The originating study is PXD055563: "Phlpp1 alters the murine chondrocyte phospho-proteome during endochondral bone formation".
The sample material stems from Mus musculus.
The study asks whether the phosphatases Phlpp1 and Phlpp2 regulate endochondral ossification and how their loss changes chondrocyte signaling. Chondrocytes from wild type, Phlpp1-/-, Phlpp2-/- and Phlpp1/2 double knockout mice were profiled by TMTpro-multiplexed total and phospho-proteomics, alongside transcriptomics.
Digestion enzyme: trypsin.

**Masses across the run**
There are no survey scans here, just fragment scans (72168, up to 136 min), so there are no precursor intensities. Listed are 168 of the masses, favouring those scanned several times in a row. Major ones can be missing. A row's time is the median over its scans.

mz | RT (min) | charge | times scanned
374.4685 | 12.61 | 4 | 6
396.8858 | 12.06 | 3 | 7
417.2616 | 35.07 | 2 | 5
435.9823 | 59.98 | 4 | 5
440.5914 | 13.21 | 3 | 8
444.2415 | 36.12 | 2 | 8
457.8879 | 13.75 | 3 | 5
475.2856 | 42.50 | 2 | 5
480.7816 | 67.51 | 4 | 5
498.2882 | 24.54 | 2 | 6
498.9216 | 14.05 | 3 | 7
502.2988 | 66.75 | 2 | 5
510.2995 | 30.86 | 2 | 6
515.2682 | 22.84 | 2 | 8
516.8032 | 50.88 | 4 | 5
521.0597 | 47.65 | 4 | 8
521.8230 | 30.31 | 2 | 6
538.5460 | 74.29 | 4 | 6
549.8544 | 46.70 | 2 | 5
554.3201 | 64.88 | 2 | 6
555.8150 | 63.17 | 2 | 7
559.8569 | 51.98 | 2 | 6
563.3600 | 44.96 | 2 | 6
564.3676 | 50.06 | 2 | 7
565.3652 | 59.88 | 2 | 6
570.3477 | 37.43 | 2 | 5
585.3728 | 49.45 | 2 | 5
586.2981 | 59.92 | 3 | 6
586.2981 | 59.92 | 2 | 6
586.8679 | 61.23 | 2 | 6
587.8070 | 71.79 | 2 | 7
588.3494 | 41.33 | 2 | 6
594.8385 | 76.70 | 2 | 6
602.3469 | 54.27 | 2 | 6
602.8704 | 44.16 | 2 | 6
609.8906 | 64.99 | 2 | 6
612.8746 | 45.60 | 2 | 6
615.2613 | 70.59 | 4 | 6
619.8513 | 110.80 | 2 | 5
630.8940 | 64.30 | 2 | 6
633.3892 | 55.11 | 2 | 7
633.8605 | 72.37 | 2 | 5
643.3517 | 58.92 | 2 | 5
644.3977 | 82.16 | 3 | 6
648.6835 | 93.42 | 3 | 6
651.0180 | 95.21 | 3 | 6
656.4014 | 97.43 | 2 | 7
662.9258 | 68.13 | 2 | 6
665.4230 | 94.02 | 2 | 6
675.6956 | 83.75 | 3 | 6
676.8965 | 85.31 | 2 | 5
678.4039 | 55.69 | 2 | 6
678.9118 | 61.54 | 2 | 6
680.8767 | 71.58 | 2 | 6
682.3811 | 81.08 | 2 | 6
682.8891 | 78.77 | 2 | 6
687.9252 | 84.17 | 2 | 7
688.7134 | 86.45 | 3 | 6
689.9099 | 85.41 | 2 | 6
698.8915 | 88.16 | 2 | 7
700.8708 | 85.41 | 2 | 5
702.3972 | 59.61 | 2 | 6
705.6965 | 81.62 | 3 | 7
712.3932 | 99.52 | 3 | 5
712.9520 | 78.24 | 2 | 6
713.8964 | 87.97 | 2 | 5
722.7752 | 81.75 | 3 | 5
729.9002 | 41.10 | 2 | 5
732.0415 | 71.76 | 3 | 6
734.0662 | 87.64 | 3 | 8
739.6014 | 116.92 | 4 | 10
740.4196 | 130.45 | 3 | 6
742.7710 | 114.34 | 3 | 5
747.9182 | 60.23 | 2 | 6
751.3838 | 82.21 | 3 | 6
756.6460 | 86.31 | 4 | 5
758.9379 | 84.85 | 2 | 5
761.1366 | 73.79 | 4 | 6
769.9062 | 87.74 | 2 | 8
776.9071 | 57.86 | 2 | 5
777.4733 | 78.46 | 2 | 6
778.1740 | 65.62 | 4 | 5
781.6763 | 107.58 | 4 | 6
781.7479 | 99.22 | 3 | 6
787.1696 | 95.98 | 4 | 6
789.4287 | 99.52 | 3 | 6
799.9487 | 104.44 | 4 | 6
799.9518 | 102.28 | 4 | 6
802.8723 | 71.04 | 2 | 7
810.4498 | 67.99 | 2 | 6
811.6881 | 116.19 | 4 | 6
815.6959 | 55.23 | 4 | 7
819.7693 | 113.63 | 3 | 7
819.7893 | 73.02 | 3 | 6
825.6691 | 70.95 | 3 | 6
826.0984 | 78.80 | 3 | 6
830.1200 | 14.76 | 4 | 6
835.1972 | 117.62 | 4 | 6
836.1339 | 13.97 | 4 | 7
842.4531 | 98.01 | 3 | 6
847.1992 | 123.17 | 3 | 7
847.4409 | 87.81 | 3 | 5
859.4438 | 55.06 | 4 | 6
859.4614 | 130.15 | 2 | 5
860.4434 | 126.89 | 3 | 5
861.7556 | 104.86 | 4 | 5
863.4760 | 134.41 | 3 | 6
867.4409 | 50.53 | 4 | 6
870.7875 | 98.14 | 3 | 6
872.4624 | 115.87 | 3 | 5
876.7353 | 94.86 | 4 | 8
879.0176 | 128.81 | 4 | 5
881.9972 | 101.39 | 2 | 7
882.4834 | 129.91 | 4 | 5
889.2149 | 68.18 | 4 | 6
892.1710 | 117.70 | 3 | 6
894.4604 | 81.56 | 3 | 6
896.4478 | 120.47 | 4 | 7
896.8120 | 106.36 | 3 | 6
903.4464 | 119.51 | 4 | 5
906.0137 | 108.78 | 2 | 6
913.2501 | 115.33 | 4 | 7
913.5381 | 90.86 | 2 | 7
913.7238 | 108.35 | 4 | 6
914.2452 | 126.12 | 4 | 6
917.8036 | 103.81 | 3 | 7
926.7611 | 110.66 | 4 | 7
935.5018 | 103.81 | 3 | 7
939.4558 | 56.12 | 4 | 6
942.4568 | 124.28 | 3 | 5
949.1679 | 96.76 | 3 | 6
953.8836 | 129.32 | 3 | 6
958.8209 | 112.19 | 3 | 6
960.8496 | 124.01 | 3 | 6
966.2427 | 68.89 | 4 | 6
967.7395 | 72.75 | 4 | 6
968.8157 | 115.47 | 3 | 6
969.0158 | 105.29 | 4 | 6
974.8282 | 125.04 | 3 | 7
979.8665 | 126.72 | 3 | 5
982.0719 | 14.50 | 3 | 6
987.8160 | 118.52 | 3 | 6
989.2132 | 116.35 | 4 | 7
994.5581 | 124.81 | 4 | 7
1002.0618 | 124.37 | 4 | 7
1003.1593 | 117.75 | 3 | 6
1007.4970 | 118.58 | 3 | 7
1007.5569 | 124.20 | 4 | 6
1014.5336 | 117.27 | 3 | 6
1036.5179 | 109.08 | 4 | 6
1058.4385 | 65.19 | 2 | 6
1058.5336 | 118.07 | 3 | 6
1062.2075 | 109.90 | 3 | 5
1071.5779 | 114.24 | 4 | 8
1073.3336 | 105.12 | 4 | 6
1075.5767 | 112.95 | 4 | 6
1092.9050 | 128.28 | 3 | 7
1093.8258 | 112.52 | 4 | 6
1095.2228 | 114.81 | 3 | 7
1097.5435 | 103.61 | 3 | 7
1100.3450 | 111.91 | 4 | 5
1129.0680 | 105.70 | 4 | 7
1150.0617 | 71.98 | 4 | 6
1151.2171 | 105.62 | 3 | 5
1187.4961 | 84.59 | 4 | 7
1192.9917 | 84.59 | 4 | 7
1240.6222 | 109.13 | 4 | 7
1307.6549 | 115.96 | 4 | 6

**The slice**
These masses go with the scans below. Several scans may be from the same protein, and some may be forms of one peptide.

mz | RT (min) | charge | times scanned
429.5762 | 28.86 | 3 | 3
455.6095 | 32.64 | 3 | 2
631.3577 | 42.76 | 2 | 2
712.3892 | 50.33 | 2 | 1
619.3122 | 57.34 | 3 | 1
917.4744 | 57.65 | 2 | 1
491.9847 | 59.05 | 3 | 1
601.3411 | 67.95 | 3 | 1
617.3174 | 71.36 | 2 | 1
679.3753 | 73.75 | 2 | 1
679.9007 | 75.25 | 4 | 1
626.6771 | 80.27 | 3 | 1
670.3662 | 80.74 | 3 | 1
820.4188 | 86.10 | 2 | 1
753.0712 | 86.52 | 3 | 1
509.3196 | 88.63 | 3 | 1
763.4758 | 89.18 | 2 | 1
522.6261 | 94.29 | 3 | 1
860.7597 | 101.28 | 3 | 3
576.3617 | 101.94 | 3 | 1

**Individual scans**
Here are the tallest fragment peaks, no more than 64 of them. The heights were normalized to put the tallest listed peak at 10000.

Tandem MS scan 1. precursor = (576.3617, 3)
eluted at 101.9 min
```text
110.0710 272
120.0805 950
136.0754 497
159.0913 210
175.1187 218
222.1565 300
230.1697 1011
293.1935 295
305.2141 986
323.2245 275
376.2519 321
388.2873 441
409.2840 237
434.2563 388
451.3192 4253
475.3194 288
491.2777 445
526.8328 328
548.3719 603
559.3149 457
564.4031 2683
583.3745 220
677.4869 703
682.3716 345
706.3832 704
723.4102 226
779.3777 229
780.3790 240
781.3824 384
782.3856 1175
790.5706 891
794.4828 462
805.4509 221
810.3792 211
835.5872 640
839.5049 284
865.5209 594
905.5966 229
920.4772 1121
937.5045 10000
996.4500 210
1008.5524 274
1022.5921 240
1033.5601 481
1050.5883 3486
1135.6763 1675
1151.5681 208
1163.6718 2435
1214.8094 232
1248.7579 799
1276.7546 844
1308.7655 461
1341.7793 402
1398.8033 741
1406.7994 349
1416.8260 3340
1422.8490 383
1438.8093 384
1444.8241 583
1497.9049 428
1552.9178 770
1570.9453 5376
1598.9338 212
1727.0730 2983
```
Ions assigned: Imm-F 120.08; tag ion 305.21; y1 451.32; b2-NH3 559.31; y2 564.40; y3 677.49; b3-NH3 706.38; b3 723.41; y4 790.57; b4-NH3 805.45; y5 905.60; b5-NH3 920.48; b5 937.50; a6 1022.59; b6-NH3 1033.56; b6 1050.59; a7 1135.68; b7 1163.67; y8-H2O 1248.76; b8 1276.75; p 1727.07
Matches:
1. (tmtpro)-RDFVDLIIK(tmtpro) - 0.99
From: Serine/threonine-protein phosphatase 6 regulatory subunit 3 (Ppp6r3, Q922D4)

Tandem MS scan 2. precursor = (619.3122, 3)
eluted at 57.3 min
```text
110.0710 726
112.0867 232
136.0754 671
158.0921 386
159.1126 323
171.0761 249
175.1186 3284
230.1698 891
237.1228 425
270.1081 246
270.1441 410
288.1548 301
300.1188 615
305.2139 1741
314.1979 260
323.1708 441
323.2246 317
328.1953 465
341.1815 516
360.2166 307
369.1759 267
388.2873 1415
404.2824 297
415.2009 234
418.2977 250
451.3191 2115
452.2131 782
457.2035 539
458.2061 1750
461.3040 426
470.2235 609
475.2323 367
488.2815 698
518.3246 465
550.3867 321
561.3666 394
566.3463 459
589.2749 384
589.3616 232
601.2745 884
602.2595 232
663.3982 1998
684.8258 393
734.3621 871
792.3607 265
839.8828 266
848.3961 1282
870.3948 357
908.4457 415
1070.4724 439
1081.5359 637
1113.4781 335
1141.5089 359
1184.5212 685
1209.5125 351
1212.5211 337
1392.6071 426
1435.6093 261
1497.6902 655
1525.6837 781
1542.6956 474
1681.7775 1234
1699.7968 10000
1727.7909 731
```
Ions assigned: Imm-H 110.07; Imm-R-NH3 112.09; Imm-Y 136.08; y1-NH3 158.09; y1 175.12; tag ion 305.21; b4++ 328.20; b1 404.28; b2 461.30; y4 488.28; b3 518.32; y11++ 601.27; b11++ 684.83; y8 908.45; y10-NH3 1113.48; y11-NH3 1184.52; y14-NH3 1435.61
Matches:
1. (tmtpro)-VGGHAAEYGAEALER plus a sodium ion in place of a proton (+21.982 Da), site not determined - 0.90
From: Hemoglobin subunit alpha (HBA, P01966, Bos taurus) (or a close relative), a common contaminant

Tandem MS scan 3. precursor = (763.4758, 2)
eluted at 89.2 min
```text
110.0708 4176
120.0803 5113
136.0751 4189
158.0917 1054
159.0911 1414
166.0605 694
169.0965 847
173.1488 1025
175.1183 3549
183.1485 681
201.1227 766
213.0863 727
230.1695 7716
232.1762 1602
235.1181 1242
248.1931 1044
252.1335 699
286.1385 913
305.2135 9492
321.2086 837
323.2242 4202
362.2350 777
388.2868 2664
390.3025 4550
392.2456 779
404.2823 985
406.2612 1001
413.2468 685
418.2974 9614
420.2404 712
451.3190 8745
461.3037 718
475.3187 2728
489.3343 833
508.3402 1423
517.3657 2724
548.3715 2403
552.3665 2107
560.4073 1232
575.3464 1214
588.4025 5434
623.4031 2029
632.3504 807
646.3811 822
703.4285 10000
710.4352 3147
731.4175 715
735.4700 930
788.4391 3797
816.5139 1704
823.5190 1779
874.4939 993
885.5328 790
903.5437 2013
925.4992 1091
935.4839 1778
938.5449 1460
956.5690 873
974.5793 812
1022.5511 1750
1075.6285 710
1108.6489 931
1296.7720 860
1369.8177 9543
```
Ions assigned: internal GLD 286.14; tag ion 305.21; a1 390.30; b1 418.30; y1 451.32; b2 475.32; y2 552.37; a3 560.41; b3 588.40; y3 623.40; b4 703.43; y4 710.44; b5 816.51; y5 823.52; b6-H2O 885.53; b6 903.54; y6 938.54; b7-H2O 956.57; b7 974.58; b8 1075.63; y8 1108.65
Matches:
1. (tmtpro)-LGLDISATK(tmtpro) - 0.99
From: Phenylalanine--tRNA ligase beta subunit (Farsb, Q9WUA2)

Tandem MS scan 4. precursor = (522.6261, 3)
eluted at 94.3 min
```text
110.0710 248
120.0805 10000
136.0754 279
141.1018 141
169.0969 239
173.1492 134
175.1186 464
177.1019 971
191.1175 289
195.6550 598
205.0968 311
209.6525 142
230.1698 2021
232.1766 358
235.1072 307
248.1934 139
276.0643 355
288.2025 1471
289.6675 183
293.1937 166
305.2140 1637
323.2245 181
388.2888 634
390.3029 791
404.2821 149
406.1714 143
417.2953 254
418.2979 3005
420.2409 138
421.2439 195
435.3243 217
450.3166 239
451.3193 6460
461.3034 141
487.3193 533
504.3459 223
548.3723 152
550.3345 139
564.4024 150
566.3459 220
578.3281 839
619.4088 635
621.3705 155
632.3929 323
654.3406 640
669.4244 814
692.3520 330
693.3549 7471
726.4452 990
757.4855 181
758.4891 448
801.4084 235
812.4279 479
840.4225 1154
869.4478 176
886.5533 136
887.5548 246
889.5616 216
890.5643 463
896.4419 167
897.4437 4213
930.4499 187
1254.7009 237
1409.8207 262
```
Ions assigned: Imm-F 120.08; internal FG-CO 177.10; internal FG 205.10; internal C(cam)D 276.06; tag ion 305.21; a1 390.30; b1 418.30; y1 451.32; y2-H2O 504.35; a2 550.33; b2 578.33; y3 669.42; b3 693.35; y4 726.45; a4 812.43; b4 840.42; a5 869.45; b5 897.44
Matches:
1. (tmtpro)-IC(cam)DFGFAK(tmtpro) - 0.95
From: Ribosomal protein S6 kinase alpha-3 (Rps6ka3, P18654) (or a close relative)

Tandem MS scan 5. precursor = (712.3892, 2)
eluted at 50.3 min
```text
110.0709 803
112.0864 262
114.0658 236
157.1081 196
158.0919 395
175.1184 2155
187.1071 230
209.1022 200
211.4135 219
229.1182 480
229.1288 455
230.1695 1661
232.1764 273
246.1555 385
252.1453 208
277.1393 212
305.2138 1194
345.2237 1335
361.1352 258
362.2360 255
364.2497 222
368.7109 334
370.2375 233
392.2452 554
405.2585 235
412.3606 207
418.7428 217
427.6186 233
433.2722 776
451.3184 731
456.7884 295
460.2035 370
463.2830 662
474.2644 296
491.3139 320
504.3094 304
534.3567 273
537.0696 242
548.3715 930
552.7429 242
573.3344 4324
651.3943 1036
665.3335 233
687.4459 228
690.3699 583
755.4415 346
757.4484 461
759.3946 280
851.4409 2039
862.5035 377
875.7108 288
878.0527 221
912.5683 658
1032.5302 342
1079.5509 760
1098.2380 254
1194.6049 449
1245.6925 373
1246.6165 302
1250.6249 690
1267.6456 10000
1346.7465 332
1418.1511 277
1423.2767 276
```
Ions assigned: Imm-R-NH3 112.09; y1-H2O 157.11; y1-NH3 158.09; y1 175.12; y2-NH3 229.13; y2 246.16; tag ion 305.21; y3 345.22; internal SSAD 361.14; a1 364.25; b1 392.25; y4 474.26; b2 491.31; y5 573.33; y7 759.39; b6 851.44; y10 1032.53; b8 1079.55
Matches:
1. (tmtpro)-SVSSADVEVAR - 0.99
From: BAR/IMD domain-containing adapter protein 2 (Baiap2, B1AZ46)

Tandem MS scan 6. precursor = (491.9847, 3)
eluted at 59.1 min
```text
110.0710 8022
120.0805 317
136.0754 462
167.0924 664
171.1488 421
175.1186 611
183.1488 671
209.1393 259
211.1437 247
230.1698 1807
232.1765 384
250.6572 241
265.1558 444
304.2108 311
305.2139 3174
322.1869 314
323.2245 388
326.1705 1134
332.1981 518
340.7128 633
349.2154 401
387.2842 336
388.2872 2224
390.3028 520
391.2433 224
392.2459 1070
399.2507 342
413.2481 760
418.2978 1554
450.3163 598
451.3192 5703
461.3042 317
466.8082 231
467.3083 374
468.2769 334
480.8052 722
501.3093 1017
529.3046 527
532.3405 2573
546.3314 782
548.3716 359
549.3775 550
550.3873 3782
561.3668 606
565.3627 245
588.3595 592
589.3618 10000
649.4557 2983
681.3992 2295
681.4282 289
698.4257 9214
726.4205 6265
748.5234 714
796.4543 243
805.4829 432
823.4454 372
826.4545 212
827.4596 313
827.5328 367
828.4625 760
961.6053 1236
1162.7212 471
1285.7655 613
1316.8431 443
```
Ions assigned: Imm-H 110.07; tag ion 305.21; a1 390.30; b5++ 413.25; b1 418.30; y1 451.32; b2 532.34; y2 550.39; a3 561.37; b3 589.36; y3 649.46; a4 698.43; b4 726.42; y4 748.52
Matches:
1. (tmtpro)-LNGHVVVK(tmtpro) - 0.99
From: Malectin (Mlec, Q6ZQI3)

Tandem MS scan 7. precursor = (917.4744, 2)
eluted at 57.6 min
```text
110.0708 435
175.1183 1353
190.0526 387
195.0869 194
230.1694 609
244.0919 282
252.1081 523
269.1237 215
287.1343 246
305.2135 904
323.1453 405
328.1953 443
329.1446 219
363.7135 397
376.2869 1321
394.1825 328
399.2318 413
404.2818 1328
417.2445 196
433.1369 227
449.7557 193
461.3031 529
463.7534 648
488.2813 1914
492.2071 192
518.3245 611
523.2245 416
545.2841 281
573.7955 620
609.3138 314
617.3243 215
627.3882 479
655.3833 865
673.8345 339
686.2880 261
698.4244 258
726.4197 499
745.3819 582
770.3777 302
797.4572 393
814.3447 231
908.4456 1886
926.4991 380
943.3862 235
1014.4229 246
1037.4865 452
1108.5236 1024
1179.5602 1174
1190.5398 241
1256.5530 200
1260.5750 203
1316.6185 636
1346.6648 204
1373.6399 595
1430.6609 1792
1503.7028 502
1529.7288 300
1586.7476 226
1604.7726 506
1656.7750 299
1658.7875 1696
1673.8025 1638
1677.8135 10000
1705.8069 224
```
Relative to scan 2, this peptide measures about 21.98 Da lighter. Shared peaks include that scan's b1, b2, b3, y1, y4 and y8. Moved by the same mass, divided by the ion's charge: scan 2's b11++ to 673.83.
Ions assigned: Imm-H 110.07; y1 175.12; internal GH 195.09; internal GGH 252.11; y2-NH3 287.13; tag ion 305.21; internal GGHA 323.15; internal GAEA 329.14; a1 376.29; y3-H2O 399.23; b1 404.28; y3 417.24; b2 461.30; b7++ 463.75; y4 488.28; b3 518.32; b8++ 545.28; b9++ 573.80; b10++ 609.31; y5 617.32; a4 627.39; b4 655.38; b11++ 673.83; a5 698.42; b5 726.42; y7 745.38; b6 797.46; y8 908.45; b7 926.50; y9 1037.49; y10 1108.52; y11 1179.56; y12 1316.62; b11 1346.66; y13 1373.64; y14 1430.66
Matches:
1. (tmtpro)-VGGHAAEYGAEALER - 0.99
From: Hemoglobin subunit alpha (HBA, P01966, Bos taurus) (or a close relative), a common contaminant

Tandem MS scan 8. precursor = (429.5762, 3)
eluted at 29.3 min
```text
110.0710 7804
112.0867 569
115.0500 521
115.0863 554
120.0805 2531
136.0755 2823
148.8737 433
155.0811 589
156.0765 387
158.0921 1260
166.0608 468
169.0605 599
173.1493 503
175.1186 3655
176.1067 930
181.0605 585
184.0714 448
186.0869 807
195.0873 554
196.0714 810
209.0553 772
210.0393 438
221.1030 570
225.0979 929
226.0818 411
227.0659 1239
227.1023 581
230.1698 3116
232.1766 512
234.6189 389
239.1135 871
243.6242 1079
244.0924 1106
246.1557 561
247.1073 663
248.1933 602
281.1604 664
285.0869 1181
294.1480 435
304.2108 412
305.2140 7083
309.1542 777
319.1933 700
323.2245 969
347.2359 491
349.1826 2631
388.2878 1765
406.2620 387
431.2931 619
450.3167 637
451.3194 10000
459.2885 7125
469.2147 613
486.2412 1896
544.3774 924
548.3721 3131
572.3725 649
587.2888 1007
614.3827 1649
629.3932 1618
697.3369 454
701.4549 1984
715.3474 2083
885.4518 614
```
Ions assigned: Imm-H 110.07; Imm-R-NH3 112.09; y1-NH3 158.09; y1 175.12; y4-H2O++ 234.62; y4++ 243.62; y5++ 294.15; tag ion 305.21; y3 349.18; a2 431.29; b2 459.29; y4-NH3 469.21; y4 486.24; a3 544.38; b3 572.37; y5 587.29; b4 629.39; y7-H2O 697.34; y7 715.35; y9 885.45
Matches:
1. (tmtpro)-PGIGATHSSR - 0.99
From: Small ribosomal subunit protein uS19 (Rps15, P62843)

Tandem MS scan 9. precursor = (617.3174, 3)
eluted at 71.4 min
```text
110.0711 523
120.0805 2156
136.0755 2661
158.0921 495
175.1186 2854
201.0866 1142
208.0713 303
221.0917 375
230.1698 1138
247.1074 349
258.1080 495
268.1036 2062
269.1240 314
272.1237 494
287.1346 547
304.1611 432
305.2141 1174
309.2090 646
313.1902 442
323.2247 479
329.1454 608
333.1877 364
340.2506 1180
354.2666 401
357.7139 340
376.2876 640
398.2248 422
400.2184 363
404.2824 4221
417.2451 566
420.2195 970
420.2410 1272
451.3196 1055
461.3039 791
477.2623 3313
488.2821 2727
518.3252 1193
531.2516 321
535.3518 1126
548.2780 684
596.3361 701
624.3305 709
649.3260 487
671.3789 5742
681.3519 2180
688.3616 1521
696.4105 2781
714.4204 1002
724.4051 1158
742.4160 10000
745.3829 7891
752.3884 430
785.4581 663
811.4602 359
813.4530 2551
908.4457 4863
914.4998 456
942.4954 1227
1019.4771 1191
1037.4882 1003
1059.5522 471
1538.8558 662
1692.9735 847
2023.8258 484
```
Relative to scan 7, this peptide measures about 16.00 Da heavier. Shared peaks include scan 7's b2, b3, y1, y3, y4, y7, y8 and y9. Shifted by that mass: scan 7's b4 to 671.38, b5 to 742.42, b6 to 813.45, b7 to 942.50.
Ions assigned: Imm-H 110.07; Imm-Y 136.08; y1-NH3 158.09; y1 175.12; internal AE 201.09; internal YG 221.09; internal GAE 258.11; internal GGH(ox) 268.10; internal AAE 272.12; y2-NH3 287.13; y2 304.16; tag ion 305.21; internal GAEA 329.15; a1 376.29; b6-H2O++ 398.22; y3-NH3 400.22; b1 404.28; y3 417.25; b2 461.30; y4 488.28; b3 518.33; b4 671.38; y6 688.36; a5 714.42; b5-H2O 724.41; b5 742.42; y7 745.38; a6 785.46; b6 813.45; y8 908.45; a7 914.50; b7 942.50; y9-H2O 1019.48; y9 1037.49
Matches:
1. (tmtpro)-VGGH(ox)AAEYGAEALER - 0.90
From: Hemoglobin subunit alpha (HBA, P01966, Bos taurus) (or a close relative), a common contaminant

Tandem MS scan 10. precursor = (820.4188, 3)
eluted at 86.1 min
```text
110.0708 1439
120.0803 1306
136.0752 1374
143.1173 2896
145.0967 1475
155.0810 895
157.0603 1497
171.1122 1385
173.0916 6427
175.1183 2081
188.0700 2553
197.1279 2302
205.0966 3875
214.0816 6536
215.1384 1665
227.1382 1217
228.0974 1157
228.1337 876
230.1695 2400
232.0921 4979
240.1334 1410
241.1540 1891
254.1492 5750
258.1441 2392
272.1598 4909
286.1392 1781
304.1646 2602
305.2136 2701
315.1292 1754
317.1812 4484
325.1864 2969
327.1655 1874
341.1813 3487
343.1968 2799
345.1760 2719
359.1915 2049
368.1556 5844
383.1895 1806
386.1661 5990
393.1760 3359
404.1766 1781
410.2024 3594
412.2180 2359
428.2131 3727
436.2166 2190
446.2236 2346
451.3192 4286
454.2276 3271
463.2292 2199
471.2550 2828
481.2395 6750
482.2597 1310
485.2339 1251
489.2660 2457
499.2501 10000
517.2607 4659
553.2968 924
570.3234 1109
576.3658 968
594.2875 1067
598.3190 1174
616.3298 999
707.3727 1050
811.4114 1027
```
Ions assigned: -
Matches: unidentified

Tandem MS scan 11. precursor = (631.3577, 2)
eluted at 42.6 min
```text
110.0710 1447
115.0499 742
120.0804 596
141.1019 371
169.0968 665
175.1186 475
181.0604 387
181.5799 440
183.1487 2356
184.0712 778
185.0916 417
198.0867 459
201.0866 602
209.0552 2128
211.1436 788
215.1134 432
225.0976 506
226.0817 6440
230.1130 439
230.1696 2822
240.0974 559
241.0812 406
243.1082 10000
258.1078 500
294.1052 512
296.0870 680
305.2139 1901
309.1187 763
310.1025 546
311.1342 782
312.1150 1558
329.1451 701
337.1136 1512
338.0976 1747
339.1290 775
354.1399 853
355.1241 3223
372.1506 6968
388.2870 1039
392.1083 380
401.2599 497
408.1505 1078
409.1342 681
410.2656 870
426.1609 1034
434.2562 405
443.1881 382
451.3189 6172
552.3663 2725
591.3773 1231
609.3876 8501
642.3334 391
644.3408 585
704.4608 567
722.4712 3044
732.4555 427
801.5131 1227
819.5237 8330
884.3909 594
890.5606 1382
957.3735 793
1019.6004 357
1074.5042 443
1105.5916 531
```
Ions assigned: internal AP-CO 141.10; internal AP 169.10; internal PL-CO 183.15; internal EA 201.09; internal PL 211.14; a2 215.11; b2-H2O 225.10; b2-NH3 226.08; internal QE-CO 230.11; internal QE-H2O 240.10; b2 243.11; internal QE 258.11; tag ion 305.21; internal QEA-H2O 311.13; internal QEA 329.15; b3-H2O 354.14; b3-NH3 355.12; b3 372.15; y5-H2O++ 401.26; y5++ 410.27; b4-NH3 426.16; b4 443.19; y1 451.32; y2 552.37; y3-H2O 591.38; y3 609.39; y4-H2O 704.46; y4 722.47; y5-H2O 801.51; y5 819.52; y6 890.56; y7 1019.60
Matches:
1. NQEAPLGTK(tmtpro) - 0.99
From: SPATS2-like protein (Spats2l, Q91WJ7)

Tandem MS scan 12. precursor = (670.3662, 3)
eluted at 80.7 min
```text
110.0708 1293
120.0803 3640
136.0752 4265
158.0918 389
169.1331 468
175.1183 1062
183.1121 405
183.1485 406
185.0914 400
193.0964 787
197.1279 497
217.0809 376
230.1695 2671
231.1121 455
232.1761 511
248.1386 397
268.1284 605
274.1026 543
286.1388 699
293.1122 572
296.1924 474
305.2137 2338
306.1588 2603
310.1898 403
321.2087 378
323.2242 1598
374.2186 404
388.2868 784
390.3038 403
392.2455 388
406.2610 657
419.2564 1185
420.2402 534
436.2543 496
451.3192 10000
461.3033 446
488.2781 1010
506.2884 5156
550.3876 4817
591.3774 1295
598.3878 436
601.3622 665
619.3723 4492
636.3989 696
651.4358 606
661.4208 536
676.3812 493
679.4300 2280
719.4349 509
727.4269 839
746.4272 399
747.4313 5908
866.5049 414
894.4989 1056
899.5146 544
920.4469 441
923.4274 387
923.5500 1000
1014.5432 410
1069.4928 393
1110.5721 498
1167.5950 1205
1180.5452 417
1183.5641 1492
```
Ions assigned: Imm-F 120.08; Imm-Y 136.08; internal TD 217.08; internal TDG 274.10; internal YE 293.11; tag ion 305.21; b1 419.26; y1 451.32; b2-H2O 488.28; b2 506.29; y2 550.39; a3 591.38; b3-H2O 601.36; b3 619.37; y3-H2O 661.42; y3 679.43; a4 719.43; b4 747.43; a5 866.50; b5 894.50; y5 899.51; y6 1014.54; b7 1110.57; b8 1167.60
Matches:
1. (tmtpro)-NSIQFTDGYEVK(tmtpro) - 0.99
From: Ribosomal protein S6 kinase alpha-3 (Rps6ka3, P18654)

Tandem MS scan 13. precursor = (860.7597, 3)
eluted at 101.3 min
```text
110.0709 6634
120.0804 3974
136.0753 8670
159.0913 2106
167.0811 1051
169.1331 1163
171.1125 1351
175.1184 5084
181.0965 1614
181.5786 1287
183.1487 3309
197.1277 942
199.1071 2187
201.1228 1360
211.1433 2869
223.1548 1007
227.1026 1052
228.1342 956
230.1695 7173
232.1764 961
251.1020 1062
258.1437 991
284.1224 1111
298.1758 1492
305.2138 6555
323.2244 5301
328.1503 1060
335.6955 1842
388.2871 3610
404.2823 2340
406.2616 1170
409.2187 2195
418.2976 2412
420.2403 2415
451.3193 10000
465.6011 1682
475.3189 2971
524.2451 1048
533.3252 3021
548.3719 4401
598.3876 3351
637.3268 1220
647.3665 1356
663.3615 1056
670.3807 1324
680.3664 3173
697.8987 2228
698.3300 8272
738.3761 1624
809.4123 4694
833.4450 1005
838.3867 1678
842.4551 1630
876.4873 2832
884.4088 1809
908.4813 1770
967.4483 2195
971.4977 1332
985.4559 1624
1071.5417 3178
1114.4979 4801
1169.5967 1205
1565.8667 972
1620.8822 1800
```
Ions assigned: Imm-F 120.08; Imm-Y 136.08; Imm-W 159.09; internal PLS 298.18; tag ion 305.21; internal TEP 328.15; b1 420.24; y1 451.32; y2 598.39; b3 698.33; y4 842.46; b4 884.41; b5-H2O 967.45; y5 971.50; b5 985.46; b6 1114.50; y7 1169.60
Matches:
1. (tmtpro)-DYDWTEPLSPTEDEFK(tmtpro) - 0.99
From: Dipeptidyl peptidase 9 (Dpp9, Q8BVG4)

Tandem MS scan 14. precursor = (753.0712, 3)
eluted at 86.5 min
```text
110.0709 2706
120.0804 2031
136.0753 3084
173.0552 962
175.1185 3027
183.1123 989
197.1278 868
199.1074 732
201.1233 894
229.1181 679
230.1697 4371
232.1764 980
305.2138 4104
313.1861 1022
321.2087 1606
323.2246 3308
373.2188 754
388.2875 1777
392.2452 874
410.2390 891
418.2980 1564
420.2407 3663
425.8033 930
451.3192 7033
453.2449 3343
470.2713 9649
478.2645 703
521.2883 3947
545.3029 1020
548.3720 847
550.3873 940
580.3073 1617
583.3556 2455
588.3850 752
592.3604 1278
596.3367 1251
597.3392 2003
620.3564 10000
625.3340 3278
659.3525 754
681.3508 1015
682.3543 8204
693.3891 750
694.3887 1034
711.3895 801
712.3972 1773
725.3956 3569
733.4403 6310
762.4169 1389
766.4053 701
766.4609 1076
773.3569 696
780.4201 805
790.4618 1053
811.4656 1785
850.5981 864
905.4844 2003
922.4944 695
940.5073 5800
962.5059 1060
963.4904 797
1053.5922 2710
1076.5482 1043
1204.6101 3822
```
Ions assigned: internal GD 173.06; y1 175.12; internal PT 199.11; internal EV-CO 201.12; internal EV 229.12; tag ion 305.21; y3 373.22; b1 392.25; y4-NH3 453.24; y4 470.27; b2 521.29; y5 583.36; a3 592.36; b3 620.36; y6-H2O 694.39; y6 712.40; b4 733.44; b5 790.46; y7 811.47; b6 905.48; y8-H2O 922.49; y8 940.51; b7 962.51; y9 1053.59; b8 1076.55; b9 1204.61
Matches:
1. (tmtpro)-SEVIGDGNQIEVEIPPTR - 0.99
From: Phenylalanine--tRNA ligase beta subunit (Farsb, Q9WUA2)

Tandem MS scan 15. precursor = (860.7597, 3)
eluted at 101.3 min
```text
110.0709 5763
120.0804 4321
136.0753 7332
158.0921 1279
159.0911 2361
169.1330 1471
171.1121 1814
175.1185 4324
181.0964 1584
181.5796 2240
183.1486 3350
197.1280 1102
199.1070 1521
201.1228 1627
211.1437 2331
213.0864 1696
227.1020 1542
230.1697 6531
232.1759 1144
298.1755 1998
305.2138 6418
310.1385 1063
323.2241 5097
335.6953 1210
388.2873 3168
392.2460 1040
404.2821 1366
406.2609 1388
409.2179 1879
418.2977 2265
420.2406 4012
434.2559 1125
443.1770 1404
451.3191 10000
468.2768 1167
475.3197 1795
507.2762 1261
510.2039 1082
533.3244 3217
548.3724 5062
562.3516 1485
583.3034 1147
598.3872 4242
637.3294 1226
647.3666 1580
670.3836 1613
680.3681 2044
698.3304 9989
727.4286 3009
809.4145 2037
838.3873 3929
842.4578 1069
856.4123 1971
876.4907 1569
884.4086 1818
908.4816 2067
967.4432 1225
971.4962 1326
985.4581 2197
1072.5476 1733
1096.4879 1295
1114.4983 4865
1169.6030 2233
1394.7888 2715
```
The same precursor as scan 13 and at about the same time. Recurring here: that scan's b4, b5, b6, y1, y2, y4, y5 and y7.
Ions assigned: Imm-F 120.08; Imm-Y 136.08; Imm-W 159.09; internal PLS 298.18; tag ion 305.21; a1 392.25; b1 420.24; internal PTED 443.18; y1 451.32; b2 583.30; y2 598.39; b3 698.33; y3 727.43; y4 842.46; a4 856.41; b4 884.41; b5-H2O 967.44; y5 971.50; b5 985.46; y6 1072.55; b6-H2O 1096.49; b6 1114.50; y7 1169.60
Matches:
1. (tmtpro)-DYDWTEPLSPTEDEFK(tmtpro) - 0.99
From: Dipeptidyl peptidase 9 (Dpp9, Q8BVG4)

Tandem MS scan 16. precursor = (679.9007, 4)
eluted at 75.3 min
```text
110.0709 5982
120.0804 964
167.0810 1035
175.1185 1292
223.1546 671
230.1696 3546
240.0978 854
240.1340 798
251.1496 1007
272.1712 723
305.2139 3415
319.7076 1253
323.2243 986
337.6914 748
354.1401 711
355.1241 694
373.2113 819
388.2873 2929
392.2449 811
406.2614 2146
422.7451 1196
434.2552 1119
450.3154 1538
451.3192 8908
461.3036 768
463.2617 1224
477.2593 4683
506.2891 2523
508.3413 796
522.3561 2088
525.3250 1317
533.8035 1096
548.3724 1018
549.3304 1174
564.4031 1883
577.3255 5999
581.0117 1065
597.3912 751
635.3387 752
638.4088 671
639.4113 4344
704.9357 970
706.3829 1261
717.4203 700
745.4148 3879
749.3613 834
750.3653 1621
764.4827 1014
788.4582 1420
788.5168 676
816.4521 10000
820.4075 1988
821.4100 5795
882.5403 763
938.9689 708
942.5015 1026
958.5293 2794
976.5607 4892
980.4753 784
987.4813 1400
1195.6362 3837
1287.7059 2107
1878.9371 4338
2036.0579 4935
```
Ions assigned: Imm-H 110.07; internal HL-CO 223.15; internal APA 240.13; internal HL 251.15; tag ion 305.21; b1 392.24; y1 451.32; b7++ 477.26; b2 506.29; y2 522.36; b8++ 533.80; a3 549.33; b3 577.33; b11+++ 581.01; y7++ 704.94; a5 717.42; b5 745.41; y4 764.48; a6 788.46; internal LEIK(tmtpro) 788.52; b6 816.45; y10++ 882.54; y6 976.56; b9 1195.64
Matches:
1. (tmtpro)-SNAPAAHLEIK(tmtpro)PDELAK(tmtpro) - 0.99
From: SPATS2-like protein (Spats2l, Q91WJ7)

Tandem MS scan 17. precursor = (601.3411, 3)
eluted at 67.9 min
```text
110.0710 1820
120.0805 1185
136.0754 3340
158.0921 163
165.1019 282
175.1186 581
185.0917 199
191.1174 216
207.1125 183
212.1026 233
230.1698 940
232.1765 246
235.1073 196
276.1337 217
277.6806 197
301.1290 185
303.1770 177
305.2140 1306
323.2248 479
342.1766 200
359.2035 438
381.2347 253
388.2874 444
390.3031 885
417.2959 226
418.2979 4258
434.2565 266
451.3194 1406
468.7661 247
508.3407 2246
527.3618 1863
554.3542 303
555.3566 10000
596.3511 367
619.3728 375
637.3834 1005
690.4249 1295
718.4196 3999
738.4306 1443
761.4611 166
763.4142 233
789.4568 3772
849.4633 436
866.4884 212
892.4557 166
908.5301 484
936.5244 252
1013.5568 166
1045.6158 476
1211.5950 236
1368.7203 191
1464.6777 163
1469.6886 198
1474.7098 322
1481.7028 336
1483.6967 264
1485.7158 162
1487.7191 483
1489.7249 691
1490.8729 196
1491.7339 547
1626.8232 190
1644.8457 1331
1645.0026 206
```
Ions assigned: Imm-H 110.07; Imm-F 120.08; Imm-Y 136.08; internal YA-CO 207.11; internal YA 235.11; internal FQ 276.13; internal HY 301.13; tag ion 305.21; a1 390.30; b1 418.30; y1 451.32; b5++ 468.77; y2 508.34; a2 527.36; b2 555.36; y3-H2O 619.37; y3 637.38; a3 690.42; b3 718.42; y4 738.43; a4 761.46; b4 789.46; y5-NH3 849.46; y5 866.49; a5 908.53; b5 936.52; y6 1013.56
Matches:
1. (tmtpro)-LHYAFQTEGK(tmtpro) - 0.99
From: Ribosomal protein S6 kinase alpha-3 (Rps6ka3, P18654) (or a close relative)

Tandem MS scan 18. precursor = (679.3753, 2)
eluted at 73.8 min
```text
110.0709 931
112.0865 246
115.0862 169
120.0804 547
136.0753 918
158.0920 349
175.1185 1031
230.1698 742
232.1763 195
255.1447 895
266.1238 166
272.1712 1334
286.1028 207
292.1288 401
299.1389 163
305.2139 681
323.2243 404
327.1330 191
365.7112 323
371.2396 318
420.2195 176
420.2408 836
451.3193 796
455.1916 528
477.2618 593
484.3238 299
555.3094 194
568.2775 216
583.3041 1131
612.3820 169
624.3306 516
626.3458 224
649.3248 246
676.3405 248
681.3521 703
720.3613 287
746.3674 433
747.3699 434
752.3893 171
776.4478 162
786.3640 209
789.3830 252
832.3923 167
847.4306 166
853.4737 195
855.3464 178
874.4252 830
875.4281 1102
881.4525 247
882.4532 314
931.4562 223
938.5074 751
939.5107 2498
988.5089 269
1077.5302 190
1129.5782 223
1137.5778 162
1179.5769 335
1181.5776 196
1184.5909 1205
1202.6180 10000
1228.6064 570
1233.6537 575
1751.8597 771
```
Ions assigned: Imm-R-NH3 112.09; Imm-Y 136.08; y1-NH3 158.09; y1 175.12; y2-NH3 255.14; y2 272.17; tag ion 305.21; y3 371.24; b1 420.24; internal YYQ 455.19; y4 484.32; a2 555.31; internal YYQI 568.28; b2 583.30; y5 612.38; b3 746.37; b4 874.43; y7 938.51
Matches:
1. (tmtpro)-DYYQIVPR - 0.99
From: Protein O-glucosyltransferase 1 (Poglut1, Q8BYB9)

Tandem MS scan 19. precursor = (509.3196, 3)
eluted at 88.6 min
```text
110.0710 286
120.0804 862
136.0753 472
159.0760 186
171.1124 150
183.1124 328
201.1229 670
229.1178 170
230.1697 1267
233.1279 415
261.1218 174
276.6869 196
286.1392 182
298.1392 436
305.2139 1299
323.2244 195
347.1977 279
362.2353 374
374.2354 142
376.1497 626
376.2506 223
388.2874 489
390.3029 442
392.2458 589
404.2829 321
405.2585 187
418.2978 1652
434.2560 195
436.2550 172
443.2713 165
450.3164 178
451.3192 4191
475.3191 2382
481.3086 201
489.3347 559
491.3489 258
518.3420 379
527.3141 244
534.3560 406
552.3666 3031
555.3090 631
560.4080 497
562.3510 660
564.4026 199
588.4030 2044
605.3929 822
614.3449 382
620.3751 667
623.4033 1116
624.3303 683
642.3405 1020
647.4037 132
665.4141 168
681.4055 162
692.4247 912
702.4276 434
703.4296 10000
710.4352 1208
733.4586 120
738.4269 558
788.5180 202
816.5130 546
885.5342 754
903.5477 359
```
Same neutral mass as scan 3, at another charge. Shared peaks include that scan's b3, b4, b5, b6, y1, y2, y3 and y4.
Ions assigned: internal SA 159.08; internal GL 171.11; internal IS-H2O 183.11; internal IS 201.12; internal LD 229.12; y2++ 276.69; internal GLD 286.14; tag ion 305.21; a1 390.30; b1 418.30; y1 451.32; b2 475.32; y2-H2O 534.36; y2 552.37; a3 560.41; b3 588.40; y3-H2O 605.39; y3 623.40; y4-H2O 692.42; b4 703.43; y4 710.44; a5 788.52; b5 816.51; b6-H2O 885.53; b6 903.55
Matches:
1. (tmtpro)-LGLDISATK(tmtpro) - 0.99
From: Phenylalanine--tRNA ligase beta subunit (Farsb, Q9WUA2)

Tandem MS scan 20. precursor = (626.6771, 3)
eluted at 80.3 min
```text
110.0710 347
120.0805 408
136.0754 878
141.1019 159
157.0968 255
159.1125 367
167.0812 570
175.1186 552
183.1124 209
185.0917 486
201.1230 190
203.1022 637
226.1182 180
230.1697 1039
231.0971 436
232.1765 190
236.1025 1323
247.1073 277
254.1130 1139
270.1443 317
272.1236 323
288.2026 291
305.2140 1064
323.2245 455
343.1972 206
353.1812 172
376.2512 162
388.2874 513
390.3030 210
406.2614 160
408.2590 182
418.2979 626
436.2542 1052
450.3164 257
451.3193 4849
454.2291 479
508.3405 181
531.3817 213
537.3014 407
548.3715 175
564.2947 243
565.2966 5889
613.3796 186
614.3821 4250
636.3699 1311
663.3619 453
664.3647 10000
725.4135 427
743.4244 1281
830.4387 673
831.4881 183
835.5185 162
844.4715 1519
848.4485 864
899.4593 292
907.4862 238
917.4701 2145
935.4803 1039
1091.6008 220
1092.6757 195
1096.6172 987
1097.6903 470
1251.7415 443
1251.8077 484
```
Ions assigned: Imm-Y 136.08; internal PS-CO 157.10; internal PS-H2O 167.08; internal VT-H2O 183.11; internal PS 185.09; internal VT 201.12; internal TE-CO 203.10; internal TE 231.10; internal PSS-H2O 254.11; internal PSS 272.12; tag ion 305.21; a1 408.26; b1 436.25; y1 451.32; a2 537.30; b2 565.30; y2 614.38; a3 636.37; b3 664.36; y3-H2O 725.41; y3 743.42; b5-H2O 830.44; y4 844.47; b5 848.45; a6 907.49; b6-H2O 917.47; b6 935.48
Matches:
1. (tmtpro)-MEVPSSVTEYK(tmtpro) - 0.99
From: Mannose-6-phosphate isomerase (Mpi, Q924M7)

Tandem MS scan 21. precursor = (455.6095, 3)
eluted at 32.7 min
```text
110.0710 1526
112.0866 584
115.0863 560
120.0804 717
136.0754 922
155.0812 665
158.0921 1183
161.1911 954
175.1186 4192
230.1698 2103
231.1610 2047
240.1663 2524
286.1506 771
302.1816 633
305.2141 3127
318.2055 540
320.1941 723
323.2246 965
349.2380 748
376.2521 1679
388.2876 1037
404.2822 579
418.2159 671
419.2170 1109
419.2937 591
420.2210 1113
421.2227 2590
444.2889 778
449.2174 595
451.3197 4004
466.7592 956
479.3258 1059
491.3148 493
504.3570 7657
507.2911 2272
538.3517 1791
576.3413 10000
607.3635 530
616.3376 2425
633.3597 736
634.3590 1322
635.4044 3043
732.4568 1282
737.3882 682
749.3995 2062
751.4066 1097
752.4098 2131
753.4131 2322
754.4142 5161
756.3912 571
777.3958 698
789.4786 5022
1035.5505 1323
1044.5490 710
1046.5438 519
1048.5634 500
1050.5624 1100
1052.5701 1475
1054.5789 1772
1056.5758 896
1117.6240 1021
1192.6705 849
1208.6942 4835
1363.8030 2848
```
Ions assigned: Imm-R-NH3 112.09; b1++ 231.16; tag ion 305.21; y3++ 318.21; y1 451.32; y2 538.35; b2 576.34; b3-NH3 616.34; b3 633.36; y3 635.40; y4 732.46; y5 789.48
Matches:
1. (tmtpro)-RDGPPSK(tmtpro) - 0.99
From: RNA-binding motif protein, Y chromosome, family 9 (Rbmyf9, Q60990)

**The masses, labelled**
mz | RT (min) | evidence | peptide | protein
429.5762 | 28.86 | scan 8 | (tmtpro)-PGIGATHSSR | Rps15
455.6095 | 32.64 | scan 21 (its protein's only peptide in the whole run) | (tmtpro)-RDGPPSK(tmtpro) | Rbmyf9 (rests on one peptide)
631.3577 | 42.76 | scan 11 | NQEAPLGTK(tmtpro) | Spats2l
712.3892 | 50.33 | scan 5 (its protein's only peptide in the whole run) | (tmtpro)-SVSSADVEVAR | Baiap2 (rests on one peptide)
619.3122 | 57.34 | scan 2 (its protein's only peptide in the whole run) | (tmtpro)-VGGHAAEYGAEALER, carrying a sodium ion in place of a proton (+21.982 Da) at an undetermined site | HBA of Bos taurus (or a close relative), a contaminant (rests on one peptide)
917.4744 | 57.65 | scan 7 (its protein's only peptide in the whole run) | (tmtpro)-VGGHAAEYGAEALER | HBA of Bos taurus (or a close relative), a contaminant (rests on one peptide)
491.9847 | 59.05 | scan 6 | (tmtpro)-LNGHVVVK(tmtpro) | Mlec
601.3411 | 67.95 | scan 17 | (tmtpro)-LHYAFQTEGK(tmtpro) | Rps6ka3 (or a close relative)
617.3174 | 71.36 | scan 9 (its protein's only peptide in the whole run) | (tmtpro)-VGGH(ox)AAEYGAEALER | HBA of Bos taurus (or a close relative), a contaminant (rests on one peptide)
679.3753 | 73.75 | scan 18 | (tmtpro)-DYYQIVPR | Poglut1
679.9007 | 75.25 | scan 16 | (tmtpro)-SNAPAAHLEIK(tmtpro)PDELAK(tmtpro) | Spats2l
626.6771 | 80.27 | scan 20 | (tmtpro)-MEVPSSVTEYK(tmtpro) | Mpi
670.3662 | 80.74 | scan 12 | (tmtpro)-NSIQFTDGYEVK(tmtpro) | Rps6ka3
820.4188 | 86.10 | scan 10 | unassigned | -
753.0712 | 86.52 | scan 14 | (tmtpro)-SEVIGDGNQIEVEIPPTR | Farsb
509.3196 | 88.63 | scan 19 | (tmtpro)-LGLDISATK(tmtpro) | Farsb
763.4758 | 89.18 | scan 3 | (tmtpro)-LGLDISATK(tmtpro) | Farsb
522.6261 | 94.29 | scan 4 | (tmtpro)-IC(cam)DFGFAK(tmtpro) | Rps6ka3 (or a close relative)
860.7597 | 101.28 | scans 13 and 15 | (tmtpro)-DYDWTEPLSPTEDEFK(tmtpro) | Dpp9
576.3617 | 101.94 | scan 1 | (tmtpro)-RDFVDLIIK(tmtpro) | Ppp6r3

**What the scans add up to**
- Scans 3, 14 and 19: 2 peptides of Phenylalanine--tRNA ligase beta subunit (Farsb, Q9WUA2). These scans cover residues 338-355 and 427-435 of its 589 residues.
- Scans 4, 12 and 17: 3 peptides of Ribosomal protein S6 kinase alpha-3 (Rps6ka3, P18654). These scans cover residues 133-142, 414-425 and 559-566 of its 740 residues. 2 of the peptides could also come from a close relative.
- Scans 11 and 16: 2 peptides of SPATS2-like protein (Spats2l, Q91WJ7). These scans cover residues 199-215 and 489-497 of its 558 residues.